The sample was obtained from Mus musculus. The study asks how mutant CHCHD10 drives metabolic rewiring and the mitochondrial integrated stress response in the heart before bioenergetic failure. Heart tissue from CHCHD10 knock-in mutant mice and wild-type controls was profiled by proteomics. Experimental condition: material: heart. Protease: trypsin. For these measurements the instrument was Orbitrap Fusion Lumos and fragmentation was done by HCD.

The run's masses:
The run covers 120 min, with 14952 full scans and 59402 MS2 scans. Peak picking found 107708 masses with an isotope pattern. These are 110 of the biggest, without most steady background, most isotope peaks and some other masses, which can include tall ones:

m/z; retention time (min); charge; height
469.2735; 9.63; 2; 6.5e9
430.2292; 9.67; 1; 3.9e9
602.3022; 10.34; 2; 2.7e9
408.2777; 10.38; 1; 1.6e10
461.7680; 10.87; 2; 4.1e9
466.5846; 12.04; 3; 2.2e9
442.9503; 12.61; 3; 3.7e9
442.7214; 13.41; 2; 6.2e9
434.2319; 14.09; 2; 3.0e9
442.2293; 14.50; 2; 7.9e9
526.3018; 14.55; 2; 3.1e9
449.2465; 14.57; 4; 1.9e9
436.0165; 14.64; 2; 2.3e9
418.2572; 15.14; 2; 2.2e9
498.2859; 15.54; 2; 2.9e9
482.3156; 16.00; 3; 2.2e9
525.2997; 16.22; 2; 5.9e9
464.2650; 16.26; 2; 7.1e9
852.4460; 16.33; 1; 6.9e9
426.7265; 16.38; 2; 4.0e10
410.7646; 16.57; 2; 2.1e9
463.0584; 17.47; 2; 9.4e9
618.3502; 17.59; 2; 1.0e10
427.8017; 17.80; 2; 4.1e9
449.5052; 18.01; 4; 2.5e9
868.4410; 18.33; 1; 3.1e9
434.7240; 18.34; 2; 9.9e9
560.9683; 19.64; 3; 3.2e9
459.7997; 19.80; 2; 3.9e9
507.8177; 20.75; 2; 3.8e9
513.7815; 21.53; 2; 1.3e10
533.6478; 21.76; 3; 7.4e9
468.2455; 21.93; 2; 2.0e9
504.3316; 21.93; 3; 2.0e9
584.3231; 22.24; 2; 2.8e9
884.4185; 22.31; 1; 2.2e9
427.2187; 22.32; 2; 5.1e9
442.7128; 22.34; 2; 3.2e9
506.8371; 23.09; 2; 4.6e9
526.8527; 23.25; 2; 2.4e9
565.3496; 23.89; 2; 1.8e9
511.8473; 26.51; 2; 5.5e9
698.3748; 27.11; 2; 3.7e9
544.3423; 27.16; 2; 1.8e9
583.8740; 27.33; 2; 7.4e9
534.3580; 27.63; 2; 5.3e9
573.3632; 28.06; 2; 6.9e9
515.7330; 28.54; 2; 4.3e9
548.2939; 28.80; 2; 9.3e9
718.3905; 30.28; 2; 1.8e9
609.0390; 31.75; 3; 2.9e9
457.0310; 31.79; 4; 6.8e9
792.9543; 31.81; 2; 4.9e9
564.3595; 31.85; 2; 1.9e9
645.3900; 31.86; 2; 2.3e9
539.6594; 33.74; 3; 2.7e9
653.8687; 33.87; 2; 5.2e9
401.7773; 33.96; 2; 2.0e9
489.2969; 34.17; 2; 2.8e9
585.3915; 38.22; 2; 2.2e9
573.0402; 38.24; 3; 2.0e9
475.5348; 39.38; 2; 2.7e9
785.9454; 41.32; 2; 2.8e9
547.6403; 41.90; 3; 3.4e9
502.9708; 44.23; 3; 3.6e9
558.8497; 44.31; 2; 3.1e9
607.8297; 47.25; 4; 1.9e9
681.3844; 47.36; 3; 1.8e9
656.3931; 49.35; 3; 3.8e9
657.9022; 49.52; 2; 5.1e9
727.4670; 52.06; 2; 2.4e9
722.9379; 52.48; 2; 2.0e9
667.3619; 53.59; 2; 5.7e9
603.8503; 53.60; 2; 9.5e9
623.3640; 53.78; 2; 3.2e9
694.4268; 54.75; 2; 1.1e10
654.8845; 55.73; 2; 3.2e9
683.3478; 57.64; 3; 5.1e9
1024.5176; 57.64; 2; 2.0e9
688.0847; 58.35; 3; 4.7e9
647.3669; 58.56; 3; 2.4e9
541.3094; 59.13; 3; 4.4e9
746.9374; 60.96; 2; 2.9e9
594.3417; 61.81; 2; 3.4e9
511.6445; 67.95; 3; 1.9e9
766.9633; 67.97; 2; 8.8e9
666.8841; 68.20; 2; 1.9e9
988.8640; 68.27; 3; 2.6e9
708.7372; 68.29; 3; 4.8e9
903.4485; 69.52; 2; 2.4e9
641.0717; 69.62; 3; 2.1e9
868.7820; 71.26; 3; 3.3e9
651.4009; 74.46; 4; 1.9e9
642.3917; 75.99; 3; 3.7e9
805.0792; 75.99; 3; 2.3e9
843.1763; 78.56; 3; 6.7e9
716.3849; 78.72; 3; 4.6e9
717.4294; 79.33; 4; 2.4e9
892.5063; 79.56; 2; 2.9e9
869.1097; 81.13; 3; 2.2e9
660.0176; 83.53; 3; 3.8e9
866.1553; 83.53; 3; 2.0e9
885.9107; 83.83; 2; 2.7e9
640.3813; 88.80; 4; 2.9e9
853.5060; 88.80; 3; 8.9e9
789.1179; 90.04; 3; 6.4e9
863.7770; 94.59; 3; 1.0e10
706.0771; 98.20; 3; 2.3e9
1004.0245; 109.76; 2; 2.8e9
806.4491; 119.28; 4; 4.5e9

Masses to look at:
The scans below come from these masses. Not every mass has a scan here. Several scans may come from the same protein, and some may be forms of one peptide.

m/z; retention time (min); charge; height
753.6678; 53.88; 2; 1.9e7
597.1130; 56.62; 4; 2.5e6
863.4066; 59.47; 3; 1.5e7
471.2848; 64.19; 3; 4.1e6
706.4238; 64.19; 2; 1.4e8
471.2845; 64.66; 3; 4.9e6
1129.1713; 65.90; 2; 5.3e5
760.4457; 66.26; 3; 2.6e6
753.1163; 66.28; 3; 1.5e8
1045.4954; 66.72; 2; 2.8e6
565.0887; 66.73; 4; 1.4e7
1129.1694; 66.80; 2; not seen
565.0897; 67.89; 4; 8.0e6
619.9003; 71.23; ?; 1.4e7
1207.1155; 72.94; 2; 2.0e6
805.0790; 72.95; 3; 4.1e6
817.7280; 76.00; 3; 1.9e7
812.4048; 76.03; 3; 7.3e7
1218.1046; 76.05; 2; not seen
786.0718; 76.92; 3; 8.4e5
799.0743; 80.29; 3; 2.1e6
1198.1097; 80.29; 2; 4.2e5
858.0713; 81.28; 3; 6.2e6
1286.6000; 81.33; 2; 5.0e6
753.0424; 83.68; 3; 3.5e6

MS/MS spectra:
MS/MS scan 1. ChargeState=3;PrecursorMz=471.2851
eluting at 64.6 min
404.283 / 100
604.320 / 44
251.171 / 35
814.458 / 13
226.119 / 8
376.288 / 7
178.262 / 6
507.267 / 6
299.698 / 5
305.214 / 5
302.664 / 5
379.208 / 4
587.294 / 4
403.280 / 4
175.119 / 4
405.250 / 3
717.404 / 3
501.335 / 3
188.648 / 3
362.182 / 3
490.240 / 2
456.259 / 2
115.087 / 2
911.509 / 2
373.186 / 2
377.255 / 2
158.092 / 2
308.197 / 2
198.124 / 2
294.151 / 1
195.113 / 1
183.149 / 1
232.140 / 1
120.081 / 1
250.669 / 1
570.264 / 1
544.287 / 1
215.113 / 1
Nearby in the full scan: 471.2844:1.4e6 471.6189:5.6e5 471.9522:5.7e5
Fragment ions: 175.119 is y1 +R, 232.140 is y2 +G, 379.208 is y3 +F, 507.267 is y4 +Q, 604.320 is y5 +P, 302.664 is y5^2+, 717.404 is y6 +L, 814.458 is y7 +P, 911.509 is y8 +P, 456.259 is y8^2+, 404.283 is b1 +[TMTpro]-V, 501.335 is b2 +P, 158.092 is y1-NH3, 215.113 is y2-NH3, 362.182 is y3-NH3, 490.240 is y4-NH3, 587.294 is y5-NH3, 294.151 is y5-NH3^2+, 376.288 is a1, 195.113 is internal-PP, 198.124 is internal-PQ-CO, 226.119 is internal-PQ, 308.197 is internal-PPL, 373.186 is internal-PQF, 405.250 is internal-PPPL, 120.081 is imm(F), 305.214 is intact tag
Leading candidate: [TMTpro]-VPPPLPQFGR (99%)
Source protein: Creatine kinase S-type, mitochondrial (Ckmt2, Q6P8J7)

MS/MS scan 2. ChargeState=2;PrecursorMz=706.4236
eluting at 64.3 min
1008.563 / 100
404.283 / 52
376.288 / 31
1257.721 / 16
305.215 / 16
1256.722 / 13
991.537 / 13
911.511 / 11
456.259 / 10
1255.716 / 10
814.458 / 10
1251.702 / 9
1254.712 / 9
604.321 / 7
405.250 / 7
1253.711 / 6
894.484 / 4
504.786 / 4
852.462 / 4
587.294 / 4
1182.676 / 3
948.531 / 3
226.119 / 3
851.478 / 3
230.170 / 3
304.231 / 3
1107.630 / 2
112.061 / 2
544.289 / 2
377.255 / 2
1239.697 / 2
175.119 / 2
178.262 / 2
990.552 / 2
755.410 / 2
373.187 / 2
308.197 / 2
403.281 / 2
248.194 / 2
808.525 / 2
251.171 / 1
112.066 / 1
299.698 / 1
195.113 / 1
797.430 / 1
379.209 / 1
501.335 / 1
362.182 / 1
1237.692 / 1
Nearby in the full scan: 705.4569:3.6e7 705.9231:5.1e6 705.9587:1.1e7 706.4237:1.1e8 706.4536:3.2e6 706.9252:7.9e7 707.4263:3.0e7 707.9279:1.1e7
The same neutral mass as scan 1, at another charge and at about the same time. Shared peaks include that scan's b1, b2, y1, y3, y5, y7, y8 and y8^2+.
Fragment ions: 175.119 is y1 +R, 379.209 is y3 +FG, 604.321 is y5 +PQ, 814.458 is y7 +PL, 911.511 is y8 +P, 456.259 is y8^2+, 1008.563 is y9 +P, 504.786 is y9^2+, 404.283 is b1 +[TMTpro]-V, 501.335 is b2 +P, 808.525 is b5 +PPL, 362.182 is y3-NH3, 587.294 is y5-NH3, 797.430 is y7-NH3, 894.484 is y8-NH3, 991.537 is y9-NH3, 376.288 is a1, 195.113 is internal-PP, 226.119 is internal-PQ, 308.197 is internal-PPL, 373.187 is internal-PQF, 405.250 is internal-PPPL, 305.215 is intact tag
Leading candidate: [TMTpro]-VPPPLPQFGR (99%)
Source protein: Creatine kinase S-type, mitochondrial (Ckmt2, Q6P8J7)

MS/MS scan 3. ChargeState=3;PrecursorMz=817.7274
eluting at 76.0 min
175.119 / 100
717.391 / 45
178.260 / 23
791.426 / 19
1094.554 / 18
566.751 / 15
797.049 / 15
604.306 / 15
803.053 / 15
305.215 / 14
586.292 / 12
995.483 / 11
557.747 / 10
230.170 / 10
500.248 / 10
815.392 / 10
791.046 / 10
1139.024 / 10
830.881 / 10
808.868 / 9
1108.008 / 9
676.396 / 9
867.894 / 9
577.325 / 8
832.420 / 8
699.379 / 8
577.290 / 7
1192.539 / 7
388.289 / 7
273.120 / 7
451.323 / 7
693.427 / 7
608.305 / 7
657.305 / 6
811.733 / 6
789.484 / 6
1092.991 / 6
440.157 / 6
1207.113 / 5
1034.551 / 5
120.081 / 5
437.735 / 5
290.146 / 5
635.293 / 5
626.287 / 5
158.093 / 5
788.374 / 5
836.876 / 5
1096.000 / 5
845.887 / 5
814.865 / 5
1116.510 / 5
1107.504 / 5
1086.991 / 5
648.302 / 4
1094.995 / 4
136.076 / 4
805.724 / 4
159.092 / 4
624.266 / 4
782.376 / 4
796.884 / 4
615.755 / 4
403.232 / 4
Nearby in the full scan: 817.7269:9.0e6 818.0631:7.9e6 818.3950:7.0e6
Fragment ions: 175.119 is y1 +R, 290.146 is y2 +D, 403.232 is y3 +I, 604.306 is y5 +SN, 717.391 is y6 +I, 832.420 is y7 +D, 995.483 is y8 +Y, 1094.554 is y9 +V, 624.266 is y10^2+ +D[Cation:Ca], 830.881 is y15^2+, 577.325 is b4, 676.396 is b5 +V, 791.426 is b6 +D, 1034.551 is b9 +TAA, 158.093 is y1-NH3, 273.120 is y2-NH3, 500.248 is y4-NH3, 586.292 is y5-H2O, 699.379 is y6-H2O, 815.392 is y7-NH3, 615.755 is y10-NH3^2+, 811.733 is parent-H2O^3+, 136.076 is imm(Y), 305.215 is intact tag
Leading candidate: [TMTpro]-GTGGVDTAAVADVYDISNIDR with a calcium ion in place of two protons (+37.947 Da) (unlocalised) (90%)
Source protein: Creatine kinase S-type, mitochondrial (Ckmt2, Q6P8J7)

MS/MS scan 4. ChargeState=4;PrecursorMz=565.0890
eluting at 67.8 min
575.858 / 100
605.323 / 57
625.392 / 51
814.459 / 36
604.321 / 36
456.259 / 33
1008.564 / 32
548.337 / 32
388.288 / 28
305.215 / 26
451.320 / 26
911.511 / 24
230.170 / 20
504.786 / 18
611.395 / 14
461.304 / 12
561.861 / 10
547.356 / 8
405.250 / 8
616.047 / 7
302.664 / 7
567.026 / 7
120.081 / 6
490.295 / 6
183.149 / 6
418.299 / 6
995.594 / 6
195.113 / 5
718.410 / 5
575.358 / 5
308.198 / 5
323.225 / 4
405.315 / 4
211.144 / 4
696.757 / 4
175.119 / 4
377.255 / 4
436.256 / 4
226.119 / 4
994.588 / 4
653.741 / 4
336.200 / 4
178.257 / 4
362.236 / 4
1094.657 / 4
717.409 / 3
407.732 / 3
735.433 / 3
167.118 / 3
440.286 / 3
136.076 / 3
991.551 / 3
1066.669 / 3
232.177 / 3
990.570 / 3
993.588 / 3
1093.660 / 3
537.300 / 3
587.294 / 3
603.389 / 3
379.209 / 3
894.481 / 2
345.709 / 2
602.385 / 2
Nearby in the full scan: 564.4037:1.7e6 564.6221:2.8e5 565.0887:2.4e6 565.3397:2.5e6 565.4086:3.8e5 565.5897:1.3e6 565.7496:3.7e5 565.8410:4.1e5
Against scan 1, this peptide measures about 845.49 Da heavier. Shared peaks include that scan's y1, y3, y5, y5^2+, y6, y7, y8 and y8^2+.
Fragment ions: 175.119 is y1 +R, 379.209 is y3 +FG, 604.321 is y5 +PQ, 302.664 is y5^2+, 717.409 is y6 +L, 814.459 is y7 +P, 407.732 is y7^2+, 911.511 is y8 +P, 456.259 is y8^2+, 1008.564 is y9 +P, 504.786 is y9^2+, 362.236 is b1 +[TMTpro]-G, 490.295 is b2 +Q, 605.323 is b3 +D, 718.410 is b4 +I, 575.858 is b5^2+ +K[TMTpro], 625.392 is b6^2+ +V, 587.294 is y5-NH3, 894.481 is y8-NH3, 167.118 is internal-PP-CO, 183.149 is internal-PL-CO, 195.113 is internal-PP, 211.144 is internal-PL, 226.119 is internal-PQ, 308.198 is internal-PPL, 405.250 is internal-PPPL, 436.256 is internal-PLPQ, 120.081 is imm(F), 305.215 is intact tag
Leading candidate: [TMTpro]-GQDIK[TMTpro]VPPPLPQFGR (99%)
Source protein: Creatine kinase S-type, mitochondrial (Ckmt2, Q6P8J7)

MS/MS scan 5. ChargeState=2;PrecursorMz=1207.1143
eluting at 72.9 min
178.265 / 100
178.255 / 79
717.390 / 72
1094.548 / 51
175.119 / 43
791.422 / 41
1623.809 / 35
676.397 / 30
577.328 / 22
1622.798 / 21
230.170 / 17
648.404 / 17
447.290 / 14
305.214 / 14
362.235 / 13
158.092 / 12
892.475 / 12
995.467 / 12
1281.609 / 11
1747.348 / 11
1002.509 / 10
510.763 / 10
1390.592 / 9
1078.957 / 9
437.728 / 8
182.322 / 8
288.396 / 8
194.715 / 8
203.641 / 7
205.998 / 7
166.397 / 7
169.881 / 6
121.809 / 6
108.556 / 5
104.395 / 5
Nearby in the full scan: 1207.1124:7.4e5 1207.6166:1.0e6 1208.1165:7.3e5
Compared with scan 3, the neutral mass is about 37.95 Da lighter. The peaks in common include that scan's b4, b5, b6, y1, y6, y8 and y9.
Fragment ions: 175.119 is y1 +R, 717.390 is y6, 995.467 is y8 +YD, 1094.548 is y9 +V, 1622.798 is y15, 362.235 is b1 +[TMTpro]-G, 577.328 is b4 +TGG, 676.397 is b5 +V, 791.422 is b6 +D, 892.475 is b7 +T, 158.092 is y1-NH3, 648.404 is a5, 305.214 is intact tag, 1623.809 is y15 iso1
Leading candidate: [TMTpro]-GTGGVDTAAVADVYDISNIDR (90%)
Source protein: Creatine kinase S-type, mitochondrial (Ckmt2, Q6P8J7)

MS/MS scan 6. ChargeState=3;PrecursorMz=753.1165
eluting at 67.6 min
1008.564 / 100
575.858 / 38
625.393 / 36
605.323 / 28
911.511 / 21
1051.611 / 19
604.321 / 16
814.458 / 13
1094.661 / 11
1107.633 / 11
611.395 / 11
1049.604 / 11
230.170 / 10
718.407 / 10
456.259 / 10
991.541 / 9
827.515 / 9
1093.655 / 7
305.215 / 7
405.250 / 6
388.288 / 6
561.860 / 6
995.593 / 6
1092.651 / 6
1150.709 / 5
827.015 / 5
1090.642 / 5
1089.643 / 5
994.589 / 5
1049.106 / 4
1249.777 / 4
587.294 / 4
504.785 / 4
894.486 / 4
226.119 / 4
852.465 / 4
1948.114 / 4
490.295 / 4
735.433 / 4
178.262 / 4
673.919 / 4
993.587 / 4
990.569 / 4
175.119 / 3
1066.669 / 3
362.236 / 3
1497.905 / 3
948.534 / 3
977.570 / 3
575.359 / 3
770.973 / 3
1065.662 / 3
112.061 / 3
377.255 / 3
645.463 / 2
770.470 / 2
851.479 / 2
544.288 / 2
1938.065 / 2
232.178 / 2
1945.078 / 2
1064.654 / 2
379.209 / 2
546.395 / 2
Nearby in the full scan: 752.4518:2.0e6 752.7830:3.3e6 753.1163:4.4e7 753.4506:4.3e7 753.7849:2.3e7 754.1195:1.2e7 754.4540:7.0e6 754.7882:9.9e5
The same neutral mass as scan 4, in a different charge state and at about the same time. The peaks in common include scan 4's y1, y3, y5, y7, y8, y8^2+, y9 and y9^2+.
Fragment ions: 175.119 is y1 +R, 379.209 is y3 +FG, 604.321 is y5 +PQ, 814.458 is y7 +PL, 911.511 is y8 +P, 456.259 is y8^2+, 1008.564 is y9 +P, 504.785 is y9^2+, 1107.633 is y10 +V, 770.470 is y11^2+ +K[TMTpro], 827.015 is y12^2+ +I, 362.236 is b1 +[TMTpro]-G, 490.295 is b2 +Q, 605.323 is b3 +D, 718.407 is b4 +I, 1150.709 is b5 +K[TMTpro], 575.858 is b5^2+, 1249.777 is b6 +V, 625.393 is b6^2+, 673.919 is b7^2+ +P, 770.973 is b9^2+ +PP, 827.515 is b10^2+ +L, 587.294 is y5-NH3, 894.486 is y8-NH3, 991.541 is y9-NH3, 226.119 is internal-PQ, 405.250 is internal-PPPL, 546.395 is internal-IK[TMTpro], 645.463 is internal-IK[TMTpro]V, 305.215 is intact tag
Leading candidate: [TMTpro]-GQDIK[TMTpro]VPPPLPQFGR (99%)
Source protein: Creatine kinase S-type, mitochondrial (Ckmt2, Q6P8J7)

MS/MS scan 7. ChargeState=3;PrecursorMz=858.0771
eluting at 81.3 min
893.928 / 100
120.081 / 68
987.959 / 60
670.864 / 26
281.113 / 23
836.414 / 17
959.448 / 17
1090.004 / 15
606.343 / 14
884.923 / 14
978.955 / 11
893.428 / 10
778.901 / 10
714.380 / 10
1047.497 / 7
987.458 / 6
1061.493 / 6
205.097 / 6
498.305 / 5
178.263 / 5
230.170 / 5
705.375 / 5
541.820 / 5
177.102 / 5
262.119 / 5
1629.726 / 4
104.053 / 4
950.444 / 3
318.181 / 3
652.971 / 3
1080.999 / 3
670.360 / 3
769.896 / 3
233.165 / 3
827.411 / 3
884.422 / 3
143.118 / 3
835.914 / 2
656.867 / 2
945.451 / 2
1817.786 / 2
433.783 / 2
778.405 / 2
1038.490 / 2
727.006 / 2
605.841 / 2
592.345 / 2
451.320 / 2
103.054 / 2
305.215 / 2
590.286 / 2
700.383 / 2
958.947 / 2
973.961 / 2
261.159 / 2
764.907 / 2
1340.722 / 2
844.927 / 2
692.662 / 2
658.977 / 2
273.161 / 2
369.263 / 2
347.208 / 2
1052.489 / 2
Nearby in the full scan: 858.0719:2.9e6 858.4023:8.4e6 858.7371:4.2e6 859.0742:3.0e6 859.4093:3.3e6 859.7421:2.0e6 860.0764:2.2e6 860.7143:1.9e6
Fragment ions: 281.113 is y2 +FD, 369.263 is b1^2+ +[TMTpro]-K[TMTpro], 433.783 is b2^2+ +E, 498.305 is b3^2+ +E, 541.820 is b4^2+ +S, 606.343 is b5^2+ +E, 1340.722 is b6 +E, 670.864 is b6^2+, 714.380 is b7^2+ +S, 778.901 is b8^2+ +E, 836.414 is b9^2+ +D, 893.928 is b10^2+ +D, 959.448 is b11^2+ +M, 987.959 is b12^2+ +G, 1061.493 is b13^2+ +F, 1090.004 is b14^2+ +G, 705.375 is b7-H2O^2+, 769.896 is b8-H2O^2+, 827.411 is b9-H2O^2+, 884.923 is b10-H2O^2+, 950.444 is b11-H2O^2+, 978.955 is b12-H2O^2+, 1052.489 is b13-H2O^2+, 1080.999 is b14-H2O^2+, 177.102 is internal-GF-CO, 205.097 is internal-GF, 233.165 is internal-LF-CO, 261.159 is internal-LF, 262.119 is internal-GFG, 318.181 is internal-FGL, 104.053 is imm(M), 120.081 is imm(F), 305.215 is intact tag
Leading candidate: [TMTpro]-K[TMTpro]EESEESEDDMGFGLFD (90%)
Source protein: Large ribosomal subunit protein P1 (Rplp1, P47955)

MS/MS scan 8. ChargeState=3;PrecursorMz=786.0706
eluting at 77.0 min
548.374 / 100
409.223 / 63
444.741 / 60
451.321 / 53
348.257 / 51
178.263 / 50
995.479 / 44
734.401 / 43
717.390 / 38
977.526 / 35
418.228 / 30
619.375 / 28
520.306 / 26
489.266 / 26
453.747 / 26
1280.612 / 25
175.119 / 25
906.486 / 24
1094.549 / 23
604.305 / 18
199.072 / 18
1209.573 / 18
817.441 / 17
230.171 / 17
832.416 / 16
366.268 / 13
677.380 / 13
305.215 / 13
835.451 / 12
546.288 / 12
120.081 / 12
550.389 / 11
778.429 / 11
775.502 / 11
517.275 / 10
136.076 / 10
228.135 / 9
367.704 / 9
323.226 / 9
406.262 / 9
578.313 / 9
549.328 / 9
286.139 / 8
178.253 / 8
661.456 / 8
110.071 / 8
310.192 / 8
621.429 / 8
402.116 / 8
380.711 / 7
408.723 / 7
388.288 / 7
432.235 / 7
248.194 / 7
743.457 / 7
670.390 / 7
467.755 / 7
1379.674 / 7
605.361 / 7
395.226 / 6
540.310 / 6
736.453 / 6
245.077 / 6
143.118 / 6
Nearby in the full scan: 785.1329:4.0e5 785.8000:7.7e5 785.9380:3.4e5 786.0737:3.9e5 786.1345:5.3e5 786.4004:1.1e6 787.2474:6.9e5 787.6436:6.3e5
Relative to scan 5, this peptide measures about 57.02 Da lighter. Shared peaks include that scan's y1, y6, y8 and y9. Moved by the same mass: scan 5's b4 to 520.306 (b3 here), b5 to 619.375 (b4 here), b6 to 734.401 (b5 here), b7 to 835.451 (b6 here).
Fragment ions: 175.119 is y1 +R, 517.275 is y4 +NID, 604.305 is y5 +S, 717.390 is y6 +I, 832.416 is y7 +D, 995.479 is y8 +Y, 1094.549 is y9 +V, 1209.573 is y10 +D, 1280.612 is y11 +A, 1379.674 is y12 +V, 406.262 is b1 +[TMTpro]-T, 520.306 is b3 +GG, 619.375 is b4 +V, 734.401 is b5 +D, 835.451 is b6 +T, 906.486 is b7 +A, 977.526 is b8 +A, 817.441 is b6-H2O, 286.139 is internal-VAD, 136.076 is imm(Y), 305.215 is intact tag
Leading candidate: [TMTpro]-TGGVDTAAVADVYDISNIDR (99%)
Source protein: Creatine kinase S-type, mitochondrial (Ckmt2, Q6P8J7)

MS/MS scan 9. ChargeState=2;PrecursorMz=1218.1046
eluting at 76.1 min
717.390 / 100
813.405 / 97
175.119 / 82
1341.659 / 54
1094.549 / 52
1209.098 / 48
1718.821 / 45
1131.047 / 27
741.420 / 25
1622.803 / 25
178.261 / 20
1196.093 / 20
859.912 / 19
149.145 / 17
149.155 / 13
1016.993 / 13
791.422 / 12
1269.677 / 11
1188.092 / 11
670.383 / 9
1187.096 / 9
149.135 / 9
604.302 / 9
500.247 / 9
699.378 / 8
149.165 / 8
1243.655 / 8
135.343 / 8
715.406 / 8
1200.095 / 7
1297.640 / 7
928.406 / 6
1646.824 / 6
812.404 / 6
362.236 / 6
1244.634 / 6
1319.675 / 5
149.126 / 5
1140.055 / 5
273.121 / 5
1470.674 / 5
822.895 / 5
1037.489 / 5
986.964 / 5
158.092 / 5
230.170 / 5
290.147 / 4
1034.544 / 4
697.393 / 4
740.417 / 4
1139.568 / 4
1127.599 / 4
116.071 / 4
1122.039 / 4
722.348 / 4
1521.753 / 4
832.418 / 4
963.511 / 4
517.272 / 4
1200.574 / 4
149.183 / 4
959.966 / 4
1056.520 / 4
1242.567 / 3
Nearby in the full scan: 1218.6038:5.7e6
Relative to scan 5, the neutral mass is about 21.98 Da heavier. Recurring here: that scan's b1, y1, y6, y9 and y15. Moved by the same mass: that scan's b6 to 813.405.
Fragment ions: 175.119 is y1 +R, 290.147 is y2 +D, 517.272 is y4 +NI, 604.302 is y5 +S, 717.390 is y6 +I, 832.418 is y7 +D, 1094.549 is y9 +VY, 1521.753 is y14, 1622.803 is y15 +T, 986.964 is y19^2+, 1037.489 is y20^2+ +T, 362.236 is b1 +[TMTpro]-G, 813.405 is b6, 1056.520 is b9 +TAA, 1341.659 is b12 +VAD, 1718.821 is b15 +VYD, 158.092 is y1-NH3, 273.121 is y2-NH3, 500.247 is y4-NH3, 699.378 is y6-H2O, 1209.098 is parent-H2O^2+
Leading candidate: [TMTpro]-GTGGVDTAAVADVYDISNIDR with a sodium ion in place of a proton (+21.982 Da) (unlocalised) (90%)
Source protein: Creatine kinase S-type, mitochondrial (Ckmt2, Q6P8J7)

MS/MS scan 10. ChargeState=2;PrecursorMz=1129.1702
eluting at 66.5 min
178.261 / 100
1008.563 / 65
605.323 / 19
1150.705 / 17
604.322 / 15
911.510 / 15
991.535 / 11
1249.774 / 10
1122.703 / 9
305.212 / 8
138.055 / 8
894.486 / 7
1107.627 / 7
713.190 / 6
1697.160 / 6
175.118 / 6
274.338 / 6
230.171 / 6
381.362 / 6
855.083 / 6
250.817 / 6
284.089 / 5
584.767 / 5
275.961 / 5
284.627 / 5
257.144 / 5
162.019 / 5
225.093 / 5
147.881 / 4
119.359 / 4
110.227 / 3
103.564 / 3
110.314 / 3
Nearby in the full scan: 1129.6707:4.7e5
Same neutral mass as scan 4, at another charge. Recurring here: that scan's b3, y1, y5, y8 and y9.
Fragment ions: 175.118 is y1 +R, 604.322 is y5, 911.510 is y8 +PPL, 1008.563 is y9 +P, 1107.627 is y10 +V, 605.323 is b3 +[TMTpro]-GQD, 1150.705 is b5 +IK[TMTpro], 1249.774 is b6 +V, 894.486 is y8-NH3, 991.535 is y9-NH3, 305.212 is intact tag
Leading candidate: [TMTpro]-GQDIK[TMTpro]VPPPLPQFGR (90%)
Source protein: Creatine kinase S-type, mitochondrial (Ckmt2, Q6P8J7)

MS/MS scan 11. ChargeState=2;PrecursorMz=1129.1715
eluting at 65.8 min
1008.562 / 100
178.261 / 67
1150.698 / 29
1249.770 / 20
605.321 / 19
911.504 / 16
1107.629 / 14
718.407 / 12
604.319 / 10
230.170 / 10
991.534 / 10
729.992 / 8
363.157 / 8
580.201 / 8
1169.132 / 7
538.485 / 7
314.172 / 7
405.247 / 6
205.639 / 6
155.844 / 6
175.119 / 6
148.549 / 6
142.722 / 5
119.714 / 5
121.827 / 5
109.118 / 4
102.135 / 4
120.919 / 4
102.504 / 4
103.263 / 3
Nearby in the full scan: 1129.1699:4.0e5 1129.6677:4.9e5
The same neutral mass as scan 6, at another charge, but 2 min earlier. Shared peaks include scan 6's b4, b5, b6, y1, y5, y8, y9 and y10.
Fragment ions: 175.119 is y1 +R, 604.319 is y5, 911.504 is y8 +PPL, 1008.562 is y9 +P, 1107.629 is y10 +V, 605.321 is b3 +[TMTpro]-GQD, 718.407 is b4 +I, 1150.698 is b5 +K[TMTpro], 1249.770 is b6 +V, 991.534 is y9-NH3, 405.247 is internal-PPPL
Leading candidate: [TMTpro]-GQDIK[TMTpro]VPPPLPQFGR (99%)
Source protein: Creatine kinase S-type, mitochondrial (Ckmt2, Q6P8J7)

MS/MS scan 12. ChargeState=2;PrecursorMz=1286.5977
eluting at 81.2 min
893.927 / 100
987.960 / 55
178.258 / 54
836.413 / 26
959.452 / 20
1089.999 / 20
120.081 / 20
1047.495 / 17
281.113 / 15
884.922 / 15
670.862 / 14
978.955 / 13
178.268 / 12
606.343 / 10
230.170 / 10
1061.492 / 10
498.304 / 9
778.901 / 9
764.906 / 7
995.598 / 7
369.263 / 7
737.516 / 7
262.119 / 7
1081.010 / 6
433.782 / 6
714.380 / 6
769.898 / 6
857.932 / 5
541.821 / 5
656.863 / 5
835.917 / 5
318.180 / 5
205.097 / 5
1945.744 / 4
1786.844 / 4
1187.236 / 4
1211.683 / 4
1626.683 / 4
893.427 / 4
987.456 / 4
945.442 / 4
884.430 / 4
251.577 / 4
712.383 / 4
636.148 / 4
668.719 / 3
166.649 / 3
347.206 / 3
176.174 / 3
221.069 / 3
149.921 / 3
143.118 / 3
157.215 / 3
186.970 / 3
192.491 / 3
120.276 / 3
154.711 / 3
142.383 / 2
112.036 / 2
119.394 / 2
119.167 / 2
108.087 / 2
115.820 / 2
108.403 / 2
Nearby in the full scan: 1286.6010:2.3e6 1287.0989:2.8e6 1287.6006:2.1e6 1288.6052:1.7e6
Same neutral mass as scan 7, at another charge and at about the same time. Recurring here: scan 7's b8^2+, b9^2+, b10^2+, b11^2+, b12^2+, b13^2+, b14^2+ and y2.
Fragment ions: 281.113 is y2 +FD, 737.516 is b1 +[TMTpro]-K[TMTpro], 995.598 is b3 +EE, 1211.683 is b5 +SE, 778.901 is b8^2+ +ESE, 836.413 is b9^2+ +D, 1786.844 is b10 +D, 893.927 is b10^2+, 959.452 is b11^2+ +M, 987.960 is b12^2+ +G, 1061.492 is b13^2+ +F, 1089.999 is b14^2+ +G, 769.898 is b8-H2O^2+, 884.922 is b10-H2O^2+, 978.955 is b12-H2O^2+, 205.097 is internal-GF, 262.119 is internal-GFG, 318.180 is internal-FGL, 120.081 is imm(F)
Leading candidate: [TMTpro]-K[TMTpro]EESEESEDDMGFGLFD (99%)
Source protein: Large ribosomal subunit protein P1 (Rplp1, P47955)

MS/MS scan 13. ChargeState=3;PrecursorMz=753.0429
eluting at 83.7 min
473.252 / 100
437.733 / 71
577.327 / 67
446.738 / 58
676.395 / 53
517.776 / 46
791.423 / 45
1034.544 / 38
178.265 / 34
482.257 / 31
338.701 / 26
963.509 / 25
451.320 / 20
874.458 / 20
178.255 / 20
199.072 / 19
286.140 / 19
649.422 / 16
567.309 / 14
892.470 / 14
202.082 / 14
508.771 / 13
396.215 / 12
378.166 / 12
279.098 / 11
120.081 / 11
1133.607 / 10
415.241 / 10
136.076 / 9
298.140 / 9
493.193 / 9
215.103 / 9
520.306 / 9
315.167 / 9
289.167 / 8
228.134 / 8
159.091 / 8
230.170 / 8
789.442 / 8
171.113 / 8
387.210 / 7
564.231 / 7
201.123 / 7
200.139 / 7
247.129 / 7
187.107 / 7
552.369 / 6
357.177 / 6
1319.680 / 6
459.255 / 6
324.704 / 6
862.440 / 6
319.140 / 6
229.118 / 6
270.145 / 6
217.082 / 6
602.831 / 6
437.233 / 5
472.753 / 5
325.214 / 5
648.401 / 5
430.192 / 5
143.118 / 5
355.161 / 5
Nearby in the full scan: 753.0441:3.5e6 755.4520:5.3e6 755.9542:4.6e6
Compared with scan 5, this peptide measures about 156.11 Da lighter. Shared peaks include scan 5's b4, b5, b6 and b7.
Fragment ions: 247.129 is y2 +ID, 520.306 is b3 +[TMTpro]-GTG, 577.327 is b4 +G, 676.395 is b5 +V, 791.423 is b6 +D, 892.470 is b7 +T, 963.509 is b8 +A, 1034.544 is b9 +A, 1133.607 is b10 +V, 1319.680 is b12 +AD, 229.118 is y2-H2O, 430.192 is y4-H2O, 874.458 is b7-H2O, 648.401 is a5, 286.140 is internal-VAD, 315.167 is internal-ISN, 357.177 is internal-AVAD, 378.166 is internal-DVY, 493.193 is internal-DVYD, 136.076 is imm(Y)
Leading candidate: [TMTpro]-GTGGVDTAAVADVYDISNID (99%)
Source protein: Creatine kinase S-type, mitochondrial (Ckmt2, Q6P8J7)

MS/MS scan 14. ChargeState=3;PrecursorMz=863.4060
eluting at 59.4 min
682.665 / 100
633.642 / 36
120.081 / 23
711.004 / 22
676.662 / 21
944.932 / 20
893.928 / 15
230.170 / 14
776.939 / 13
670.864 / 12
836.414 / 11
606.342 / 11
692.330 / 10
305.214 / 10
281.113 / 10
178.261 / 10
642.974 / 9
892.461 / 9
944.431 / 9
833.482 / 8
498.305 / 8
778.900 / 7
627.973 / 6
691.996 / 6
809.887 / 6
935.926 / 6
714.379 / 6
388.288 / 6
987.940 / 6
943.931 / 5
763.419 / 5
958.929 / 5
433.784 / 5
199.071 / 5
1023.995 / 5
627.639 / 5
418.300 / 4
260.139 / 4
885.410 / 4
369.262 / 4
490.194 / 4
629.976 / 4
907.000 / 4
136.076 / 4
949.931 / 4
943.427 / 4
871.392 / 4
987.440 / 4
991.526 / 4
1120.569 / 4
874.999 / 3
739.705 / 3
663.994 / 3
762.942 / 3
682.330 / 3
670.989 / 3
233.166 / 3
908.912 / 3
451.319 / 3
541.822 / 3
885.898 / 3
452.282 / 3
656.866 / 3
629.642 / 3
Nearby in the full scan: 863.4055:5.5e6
Compared with scan 7, this peptide measures about 15.99 Da heavier. Recurring here: scan 7's b4^2+, b5^2+, b6^2+, b7^2+, b8^2+, b9^2+, b10^2+ and y2.
Fragment ions: 281.113 is y2 +FD, 369.262 is b1^2+ +[TMTpro]-K[TMTpro], 433.784 is b2^2+ +E, 498.305 is b3^2+ +E, 541.822 is b4^2+ +S, 606.342 is b5^2+ +E, 670.864 is b6^2+ +E, 714.379 is b7^2+ +S, 778.900 is b8^2+ +E, 836.414 is b9^2+ +D, 893.928 is b10^2+ +D, 885.410 is b10-NH3^2+, 958.929 is b11-NH3^2+, 987.440 is b12-NH3^2+, 120.081 is imm(F), 305.214 is intact tag, 987.940 is b12-NH3^2+ iso1
Leading candidate: [TMTpro]-K[TMTpro]EESEESEDDM[Oxidation]GFGLFD (90%)
Source protein: Large ribosomal subunit protein P1 (Rplp1, P47955)

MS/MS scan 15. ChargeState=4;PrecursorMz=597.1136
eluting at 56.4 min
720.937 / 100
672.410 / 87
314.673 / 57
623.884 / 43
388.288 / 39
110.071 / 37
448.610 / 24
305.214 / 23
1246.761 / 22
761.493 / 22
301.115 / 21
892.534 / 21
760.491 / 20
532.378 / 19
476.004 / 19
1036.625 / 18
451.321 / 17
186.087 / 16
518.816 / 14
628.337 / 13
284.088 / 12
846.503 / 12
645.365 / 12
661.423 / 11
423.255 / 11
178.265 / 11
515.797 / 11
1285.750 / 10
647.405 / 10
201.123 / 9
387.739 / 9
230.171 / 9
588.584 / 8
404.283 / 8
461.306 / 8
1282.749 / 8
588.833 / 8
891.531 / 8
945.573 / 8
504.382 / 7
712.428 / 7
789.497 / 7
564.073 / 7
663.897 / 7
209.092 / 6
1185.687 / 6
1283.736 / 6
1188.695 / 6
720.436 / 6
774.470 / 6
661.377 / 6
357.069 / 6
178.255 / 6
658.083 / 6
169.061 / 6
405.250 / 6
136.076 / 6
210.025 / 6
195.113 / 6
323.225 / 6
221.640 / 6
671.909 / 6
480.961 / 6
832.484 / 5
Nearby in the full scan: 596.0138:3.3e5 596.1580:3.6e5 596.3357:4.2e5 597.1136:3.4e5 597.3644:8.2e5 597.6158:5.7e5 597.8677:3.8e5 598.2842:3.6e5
Fragment ions: 451.321 is y1 +K[TMTpro], 1036.625 is y6, 518.816 is y6^2+, 1246.761 is y8 +PL, 623.884 is y8^2+, 672.410 is y9^2+ +P, 448.610 is y9^3+, 720.937 is y10^2+ +P, 480.961 is y10^3+, 658.083 is y12^3+ +K[TMTpro]V, 186.087 is b2 +GQ, 301.115 is b3 +D, 846.503 is b5 +IK[TMTpro], 945.573 is b6 +V, 663.897 is y9-NH3^2+, 712.428 is y10-NH3^2+, 169.061 is b2-NH3, 284.088 is b3-NH3, 195.113 is internal-PP, 405.250 is internal-PPPL, 504.382 is internal-K[TMTpro]V-CO, 532.378 is internal-K[TMTpro]V, 661.423 is internal-DIK[TMTpro], 760.491 is internal-DIK[TMTpro]V, 305.214 is intact tag
Leading candidate: GQDIK[TMTpro]VPPPLPQFGRK[TMTpro] (99%)
Source protein: Creatine kinase S-type, mitochondrial (Ckmt2, Q6P8J7)

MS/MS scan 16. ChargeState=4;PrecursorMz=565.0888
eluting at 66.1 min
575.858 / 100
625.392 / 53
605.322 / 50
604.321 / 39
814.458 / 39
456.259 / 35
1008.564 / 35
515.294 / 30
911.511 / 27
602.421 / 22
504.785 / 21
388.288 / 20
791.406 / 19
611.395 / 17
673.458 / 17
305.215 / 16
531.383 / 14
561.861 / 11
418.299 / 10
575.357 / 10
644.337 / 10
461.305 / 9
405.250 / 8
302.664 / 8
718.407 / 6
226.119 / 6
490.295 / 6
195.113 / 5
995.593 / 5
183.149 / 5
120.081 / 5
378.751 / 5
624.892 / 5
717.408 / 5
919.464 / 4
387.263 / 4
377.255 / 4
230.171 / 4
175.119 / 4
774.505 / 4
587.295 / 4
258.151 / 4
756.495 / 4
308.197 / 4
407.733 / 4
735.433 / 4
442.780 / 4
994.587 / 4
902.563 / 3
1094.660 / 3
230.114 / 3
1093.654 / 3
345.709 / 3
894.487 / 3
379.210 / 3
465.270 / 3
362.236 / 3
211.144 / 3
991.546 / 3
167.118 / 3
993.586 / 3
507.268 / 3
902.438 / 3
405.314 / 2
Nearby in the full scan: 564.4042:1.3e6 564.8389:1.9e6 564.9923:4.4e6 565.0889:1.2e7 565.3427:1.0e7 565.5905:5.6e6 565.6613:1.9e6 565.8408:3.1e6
Same neutral mass as scan 10, in a different charge state and at about the same time. Recurring here: scan 10's b3, y1, y5, y8 and y9.
Fragment ions: 175.119 is y1 +R, 379.210 is y3 +FG, 507.268 is y4 +Q, 604.321 is y5 +P, 302.664 is y5^2+, 717.408 is y6 +L, 814.458 is y7 +P, 407.733 is y7^2+, 911.511 is y8 +P, 456.259 is y8^2+, 1008.564 is y9 +P, 504.785 is y9^2+, 362.236 is b1 +[TMTpro]-G, 490.295 is b2 +Q, 605.322 is b3 +D, 718.407 is b4 +I, 575.858 is b5^2+ +K[TMTpro], 625.392 is b6^2+ +V, 587.295 is y5-NH3, 894.487 is y8-NH3, 991.546 is y9-NH3, 167.118 is internal-PP-CO, 183.149 is internal-PL-CO, 195.113 is internal-PP, 211.144 is internal-PL, 226.119 is internal-PQ, 308.197 is internal-PPL, 405.250 is internal-PPPL, 120.081 is imm(F), 305.215 is intact tag
Leading candidate: [TMTpro]-GQDIK[TMTpro]VPPPLPQFGR (99%)
Source protein: Creatine kinase S-type, mitochondrial (Ckmt2, Q6P8J7)

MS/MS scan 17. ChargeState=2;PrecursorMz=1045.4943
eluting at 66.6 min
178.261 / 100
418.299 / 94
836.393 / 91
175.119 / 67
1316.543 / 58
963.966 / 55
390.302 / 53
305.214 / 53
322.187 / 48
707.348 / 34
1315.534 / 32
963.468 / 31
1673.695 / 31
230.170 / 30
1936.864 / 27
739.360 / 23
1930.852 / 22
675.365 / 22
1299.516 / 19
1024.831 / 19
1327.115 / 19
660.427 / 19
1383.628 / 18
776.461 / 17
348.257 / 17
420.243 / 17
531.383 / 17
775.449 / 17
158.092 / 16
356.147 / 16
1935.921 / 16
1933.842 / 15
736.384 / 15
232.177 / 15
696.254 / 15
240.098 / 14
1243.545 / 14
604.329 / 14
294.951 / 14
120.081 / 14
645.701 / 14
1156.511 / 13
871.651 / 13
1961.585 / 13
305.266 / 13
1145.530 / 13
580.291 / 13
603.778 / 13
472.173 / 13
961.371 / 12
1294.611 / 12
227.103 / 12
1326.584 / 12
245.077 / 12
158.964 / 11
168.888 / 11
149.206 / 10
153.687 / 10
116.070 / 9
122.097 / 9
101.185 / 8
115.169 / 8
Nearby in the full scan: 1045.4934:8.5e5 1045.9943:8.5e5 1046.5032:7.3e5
Fragment ions: 175.119 is y1 +R, 322.187 is y2 +F, 707.348 is y5 +QQE, 836.393 is y6 +E, 1315.534 is y10, 418.299 is b1 +[TMTpro]-I, 531.383 is b2 +L, 660.427 is b3 +E, 775.449 is b4 +D, 1383.628 is b9, 158.092 is y1-NH3, 390.302 is a1, 120.081 is imm(F), 305.214 is intact tag
Leading candidate: [TMTpro]-ILEDC[Carbamidomethyl]GFDEQQEFR (99%)
Source protein: TBC1 domain family member 4 (Tbc1d4, Q8BYJ6)

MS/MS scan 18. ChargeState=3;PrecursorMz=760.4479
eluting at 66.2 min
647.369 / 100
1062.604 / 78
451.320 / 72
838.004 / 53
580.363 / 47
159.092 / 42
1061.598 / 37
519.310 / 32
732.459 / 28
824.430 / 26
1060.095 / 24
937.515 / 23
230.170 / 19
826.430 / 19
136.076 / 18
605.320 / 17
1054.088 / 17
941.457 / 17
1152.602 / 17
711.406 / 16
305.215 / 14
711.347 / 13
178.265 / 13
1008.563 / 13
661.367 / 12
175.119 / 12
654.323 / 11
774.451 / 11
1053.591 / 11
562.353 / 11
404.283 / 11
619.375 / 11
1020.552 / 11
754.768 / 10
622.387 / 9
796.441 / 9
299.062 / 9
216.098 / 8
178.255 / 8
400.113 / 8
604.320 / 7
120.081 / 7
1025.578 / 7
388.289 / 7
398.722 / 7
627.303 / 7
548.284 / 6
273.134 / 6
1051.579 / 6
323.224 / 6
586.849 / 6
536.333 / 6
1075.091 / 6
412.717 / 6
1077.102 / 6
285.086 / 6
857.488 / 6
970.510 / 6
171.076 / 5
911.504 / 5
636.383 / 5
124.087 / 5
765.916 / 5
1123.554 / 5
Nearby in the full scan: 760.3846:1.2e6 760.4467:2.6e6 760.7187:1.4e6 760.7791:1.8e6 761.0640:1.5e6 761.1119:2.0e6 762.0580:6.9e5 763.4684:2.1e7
Fragment ions: 175.119 is y1 +R, 604.320 is y5, 911.504 is y8 +PPL, 1008.563 is y9 +P, 627.303 is b3 +[TMTpro]-GQD[Cation:Na], 586.849 is b5^2+ +IK[TMTpro], 636.383 is b6^2+ +V, 754.768 is parent-NH3^3+, 120.081 is imm(F), 305.215 is intact tag
Leading candidate: [TMTpro]-GQDIK[TMTpro]VPPPLPQFGR and a sodium ion in place of a proton (+21.982 Da), position not fixed by the fragments (40%)
Source protein: Creatine kinase S-type, mitochondrial (Ckmt2, Q6P8J7), if the peptide is right

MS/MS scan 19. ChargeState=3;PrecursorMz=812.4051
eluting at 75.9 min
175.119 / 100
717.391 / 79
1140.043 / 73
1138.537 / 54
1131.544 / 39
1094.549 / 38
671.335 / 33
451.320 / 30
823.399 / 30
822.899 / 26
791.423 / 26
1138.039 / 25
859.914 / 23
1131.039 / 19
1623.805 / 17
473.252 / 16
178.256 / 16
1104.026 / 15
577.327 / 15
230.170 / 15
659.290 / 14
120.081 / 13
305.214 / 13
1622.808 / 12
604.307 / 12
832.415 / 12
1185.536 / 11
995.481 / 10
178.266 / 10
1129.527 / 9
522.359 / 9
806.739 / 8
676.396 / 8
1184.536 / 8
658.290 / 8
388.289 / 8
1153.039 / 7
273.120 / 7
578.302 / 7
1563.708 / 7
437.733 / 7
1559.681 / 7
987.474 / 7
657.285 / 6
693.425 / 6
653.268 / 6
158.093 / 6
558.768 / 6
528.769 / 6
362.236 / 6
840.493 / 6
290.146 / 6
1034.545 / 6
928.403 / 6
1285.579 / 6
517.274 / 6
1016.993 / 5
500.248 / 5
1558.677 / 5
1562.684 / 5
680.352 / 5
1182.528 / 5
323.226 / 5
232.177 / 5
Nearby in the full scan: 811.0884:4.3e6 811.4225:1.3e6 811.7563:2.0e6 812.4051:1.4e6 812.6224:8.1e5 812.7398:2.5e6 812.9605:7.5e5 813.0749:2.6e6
Same neutral mass and time as scan 9, whose y2, y4, y5, y6, y7, y9 and y15 recur. So this is probably the same peptide, though this scan can't settle it alone.
Fragment ions: nothing assigned
Leading candidate: none found

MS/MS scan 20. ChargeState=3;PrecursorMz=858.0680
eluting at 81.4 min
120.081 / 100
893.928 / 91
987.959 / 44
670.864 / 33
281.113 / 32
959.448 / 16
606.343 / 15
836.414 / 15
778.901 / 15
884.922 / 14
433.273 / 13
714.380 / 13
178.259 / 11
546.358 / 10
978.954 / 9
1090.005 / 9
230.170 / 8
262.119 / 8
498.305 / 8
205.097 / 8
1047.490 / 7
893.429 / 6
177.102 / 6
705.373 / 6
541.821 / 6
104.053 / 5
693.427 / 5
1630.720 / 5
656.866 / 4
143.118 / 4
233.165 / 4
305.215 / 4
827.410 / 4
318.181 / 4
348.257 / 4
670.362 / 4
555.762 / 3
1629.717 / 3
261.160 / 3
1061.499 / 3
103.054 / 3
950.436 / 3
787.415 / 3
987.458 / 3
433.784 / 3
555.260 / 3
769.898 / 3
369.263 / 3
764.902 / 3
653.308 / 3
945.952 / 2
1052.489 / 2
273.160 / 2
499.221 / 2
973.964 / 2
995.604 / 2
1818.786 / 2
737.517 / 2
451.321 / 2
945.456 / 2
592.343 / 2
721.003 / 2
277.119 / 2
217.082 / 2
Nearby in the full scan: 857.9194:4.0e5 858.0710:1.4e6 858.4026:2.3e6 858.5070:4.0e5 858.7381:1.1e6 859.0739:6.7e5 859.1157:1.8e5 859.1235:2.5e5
Same neutral mass as scan 12, in a different charge state and at about the same time. Shared peaks include scan 12's b8^2+, b9^2+, b10^2+, b11^2+, b12^2+, b13^2+, b14^2+ and y2.
Fragment ions: 281.113 is y2 +FD, 737.517 is b1 +[TMTpro]-K[TMTpro], 369.263 is b1^2+, 433.784 is b2^2+ +E, 995.604 is b3 +E, 498.305 is b3^2+, 541.821 is b4^2+ +S, 606.343 is b5^2+ +E, 670.864 is b6^2+ +E, 714.380 is b7^2+ +S, 778.901 is b8^2+ +E, 836.414 is b9^2+ +D, 893.928 is b10^2+ +D, 959.448 is b11^2+ +M, 987.959 is b12^2+ +G, 1061.499 is b13^2+ +F, 1090.005 is b14^2+ +G, 705.373 is b7-H2O^2+, 769.898 is b8-H2O^2+, 827.410 is b9-H2O^2+, 884.922 is b10-H2O^2+, 950.436 is b11-H2O^2+, 978.954 is b12-H2O^2+, 1052.489 is b13-H2O^2+, 177.102 is internal-GF-CO, 205.097 is internal-GF, 217.082 is internal-ES, 233.165 is internal-LF-CO, 261.160 is internal-LF, 262.119 is internal-GFG, 318.181 is internal-FGL, 104.053 is imm(M), 120.081 is imm(F), 305.215 is intact tag
Leading candidate: [TMTpro]-K[TMTpro]EESEESEDDMGFGLFD (99%)
Source protein: Large ribosomal subunit protein P1 (Rplp1, P47955)

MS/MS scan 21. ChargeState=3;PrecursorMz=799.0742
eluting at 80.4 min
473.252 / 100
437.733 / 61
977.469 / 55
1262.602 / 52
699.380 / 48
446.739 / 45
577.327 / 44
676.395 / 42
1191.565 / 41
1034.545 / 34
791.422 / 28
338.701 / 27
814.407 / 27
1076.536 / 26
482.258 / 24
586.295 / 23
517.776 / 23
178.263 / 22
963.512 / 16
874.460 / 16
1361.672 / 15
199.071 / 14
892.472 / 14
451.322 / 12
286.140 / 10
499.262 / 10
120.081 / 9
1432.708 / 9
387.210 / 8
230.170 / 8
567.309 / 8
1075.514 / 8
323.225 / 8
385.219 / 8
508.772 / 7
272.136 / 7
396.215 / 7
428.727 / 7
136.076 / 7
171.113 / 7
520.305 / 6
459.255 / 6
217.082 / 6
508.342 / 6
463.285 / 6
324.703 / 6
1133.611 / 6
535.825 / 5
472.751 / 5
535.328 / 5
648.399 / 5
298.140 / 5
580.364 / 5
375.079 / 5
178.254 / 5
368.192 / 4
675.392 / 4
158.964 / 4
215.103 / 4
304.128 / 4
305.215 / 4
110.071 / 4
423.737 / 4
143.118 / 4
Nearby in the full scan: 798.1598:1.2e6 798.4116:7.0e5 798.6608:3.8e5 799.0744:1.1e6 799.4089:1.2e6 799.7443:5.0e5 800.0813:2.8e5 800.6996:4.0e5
Against scan 5, the neutral mass is about 18.01 Da lighter. Recurring here: scan 5's b4, b5, b6 and b7. Moved by the same mass: scan 5's y6 to 699.380, y8 to 977.469, y9 to 1076.536.
Fragment ions: 272.136 is y2 +D[Dehydrated]R, 385.219 is y3 +I, 499.262 is y4 +N, 586.295 is y5 +S, 699.380 is y6 +I, 814.407 is y7 +D, 977.469 is y8 +Y, 1076.536 is y9 +V, 1191.565 is y10 +D, 1262.602 is y11 +A, 1361.672 is y12 +V, 1432.708 is y13 +A, 463.285 is b2 +[TMTpro]-GT, 520.305 is b3 +G, 577.327 is b4 +G, 676.395 is b5 +V, 791.422 is b6 +D, 892.472 is b7 +T, 963.512 is b8 +A, 1034.545 is b9 +A, 1133.611 is b10 +V, 368.192 is y3-NH3, 874.460 is b7-H2O, 648.399 is a5, 143.118 is internal-AV-CO, 171.113 is internal-AV, 199.071 is internal-DT-H2O, 215.103 is internal-VD, 217.082 is internal-DT, 286.140 is internal-VAD, 136.076 is imm(Y), 305.215 is intact tag
Leading candidate: [TMTpro]-GTGGVDTAAVADVYDISNID[Dehydrated]R (85%)
Source protein: Creatine kinase S-type, mitochondrial (Ckmt2, Q6P8J7)

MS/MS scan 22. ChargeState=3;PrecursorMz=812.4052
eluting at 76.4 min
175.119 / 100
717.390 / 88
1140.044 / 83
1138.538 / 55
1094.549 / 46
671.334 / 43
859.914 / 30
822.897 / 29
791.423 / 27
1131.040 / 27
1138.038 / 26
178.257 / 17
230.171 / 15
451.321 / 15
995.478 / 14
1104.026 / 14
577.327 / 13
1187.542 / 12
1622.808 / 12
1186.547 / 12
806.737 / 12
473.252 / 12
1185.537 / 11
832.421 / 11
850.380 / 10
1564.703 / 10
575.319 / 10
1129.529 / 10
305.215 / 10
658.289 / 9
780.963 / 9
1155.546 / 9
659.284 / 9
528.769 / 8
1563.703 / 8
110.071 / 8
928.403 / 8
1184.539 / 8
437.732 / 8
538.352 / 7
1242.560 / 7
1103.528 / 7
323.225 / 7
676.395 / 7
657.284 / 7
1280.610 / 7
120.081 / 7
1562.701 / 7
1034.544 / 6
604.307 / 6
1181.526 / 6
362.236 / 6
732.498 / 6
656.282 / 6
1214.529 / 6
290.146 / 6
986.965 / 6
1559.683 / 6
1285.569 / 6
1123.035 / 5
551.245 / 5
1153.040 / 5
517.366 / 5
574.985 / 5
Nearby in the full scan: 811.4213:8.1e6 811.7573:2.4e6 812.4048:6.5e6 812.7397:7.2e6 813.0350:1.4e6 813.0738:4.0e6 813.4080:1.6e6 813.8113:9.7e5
Same neutral mass and time as scan 9, whose y2, y5, y6, y7, y9, y15 and y19^2+ recur. So this is probably the same peptide, though this scan can't settle it alone.
Fragment ions: nothing assigned
Leading candidate: not identified

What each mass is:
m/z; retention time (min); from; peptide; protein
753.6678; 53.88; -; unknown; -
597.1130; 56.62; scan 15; GQDIK[TMTpro]VPPPLPQFGRK[TMTpro]; Ckmt2
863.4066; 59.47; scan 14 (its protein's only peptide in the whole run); [TMTpro]-K[TMTpro]EESEESEDDM[Oxidation]GFGLFD; Rplp1 (rests on one peptide)
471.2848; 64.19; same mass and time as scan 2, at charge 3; [TMTpro]-VPPPLPQFGR; Ckmt2
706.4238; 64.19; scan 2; [TMTpro]-VPPPLPQFGR; Ckmt2
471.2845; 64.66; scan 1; [TMTpro]-VPPPLPQFGR; Ckmt2
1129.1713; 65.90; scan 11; [TMTpro]-GQDIK[TMTpro]VPPPLPQFGR; Ckmt2
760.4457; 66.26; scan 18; [TMTpro]-GQDIK[TMTpro]VPPPLPQFGR, carrying a sodium ion in place of a proton (+21.982 Da) at an undetermined site (only a guess); Ckmt2, if the peptide is right
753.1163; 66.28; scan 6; [TMTpro]-GQDIK[TMTpro]VPPPLPQFGR; Ckmt2
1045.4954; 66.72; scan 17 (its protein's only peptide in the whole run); [TMTpro]-ILEDC[Carbamidomethyl]GFDEQQEFR; Tbc1d4 (rests on one peptide)
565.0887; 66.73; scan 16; [TMTpro]-GQDIK[TMTpro]VPPPLPQFGR; Ckmt2
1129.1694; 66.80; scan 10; [TMTpro]-GQDIK[TMTpro]VPPPLPQFGR; Ckmt2
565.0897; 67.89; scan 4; [TMTpro]-GQDIK[TMTpro]VPPPLPQFGR; Ckmt2
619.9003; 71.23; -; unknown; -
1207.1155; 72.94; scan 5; [TMTpro]-GTGGVDTAAVADVYDISNIDR; Ckmt2
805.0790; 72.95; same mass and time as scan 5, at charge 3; [TMTpro]-GTGGVDTAAVADVYDISNIDR; Ckmt2
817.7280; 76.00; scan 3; [TMTpro]-GTGGVDTAAVADVYDISNIDR + a calcium ion in place of two protons (+37.947 Da) (site open); Ckmt2
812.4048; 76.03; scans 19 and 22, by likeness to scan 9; [TMTpro]-GTGGVDTAAVADVYDISNIDR, carrying a sodium ion in place of a proton (+21.982 Da) at an undetermined site; Ckmt2
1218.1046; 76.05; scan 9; [TMTpro]-GTGGVDTAAVADVYDISNIDR + a sodium ion in place of a proton (+21.982 Da) (site open); Ckmt2
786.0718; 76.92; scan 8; [TMTpro]-TGGVDTAAVADVYDISNIDR; Ckmt2
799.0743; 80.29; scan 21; [TMTpro]-GTGGVDTAAVADVYDISNID[Dehydrated]R; Ckmt2
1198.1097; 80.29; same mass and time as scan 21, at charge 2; [TMTpro]-GTGGVDTAAVADVYDISNID[Dehydrated]R; Ckmt2
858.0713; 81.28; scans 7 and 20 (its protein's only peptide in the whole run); [TMTpro]-K[TMTpro]EESEESEDDMGFGLFD; Rplp1 (rests on one peptide)
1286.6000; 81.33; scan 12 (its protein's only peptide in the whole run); [TMTpro]-K[TMTpro]EESEESEDDMGFGLFD; Rplp1 (rests on one peptide)
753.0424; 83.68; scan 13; [TMTpro]-GTGGVDTAAVADVYDISNID; Ckmt2

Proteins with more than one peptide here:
- Scans 1, 2, 3, 4, 5, 6, 8, 9, 10, 11, 13, 15, 16 and 21: 6 peptides of Creatine kinase S-type, mitochondrial (Ckmt2, Q6P8J7). These scans cover residues 355-375 and 404-419 of its 419 residues. Scan 18 may belong here too.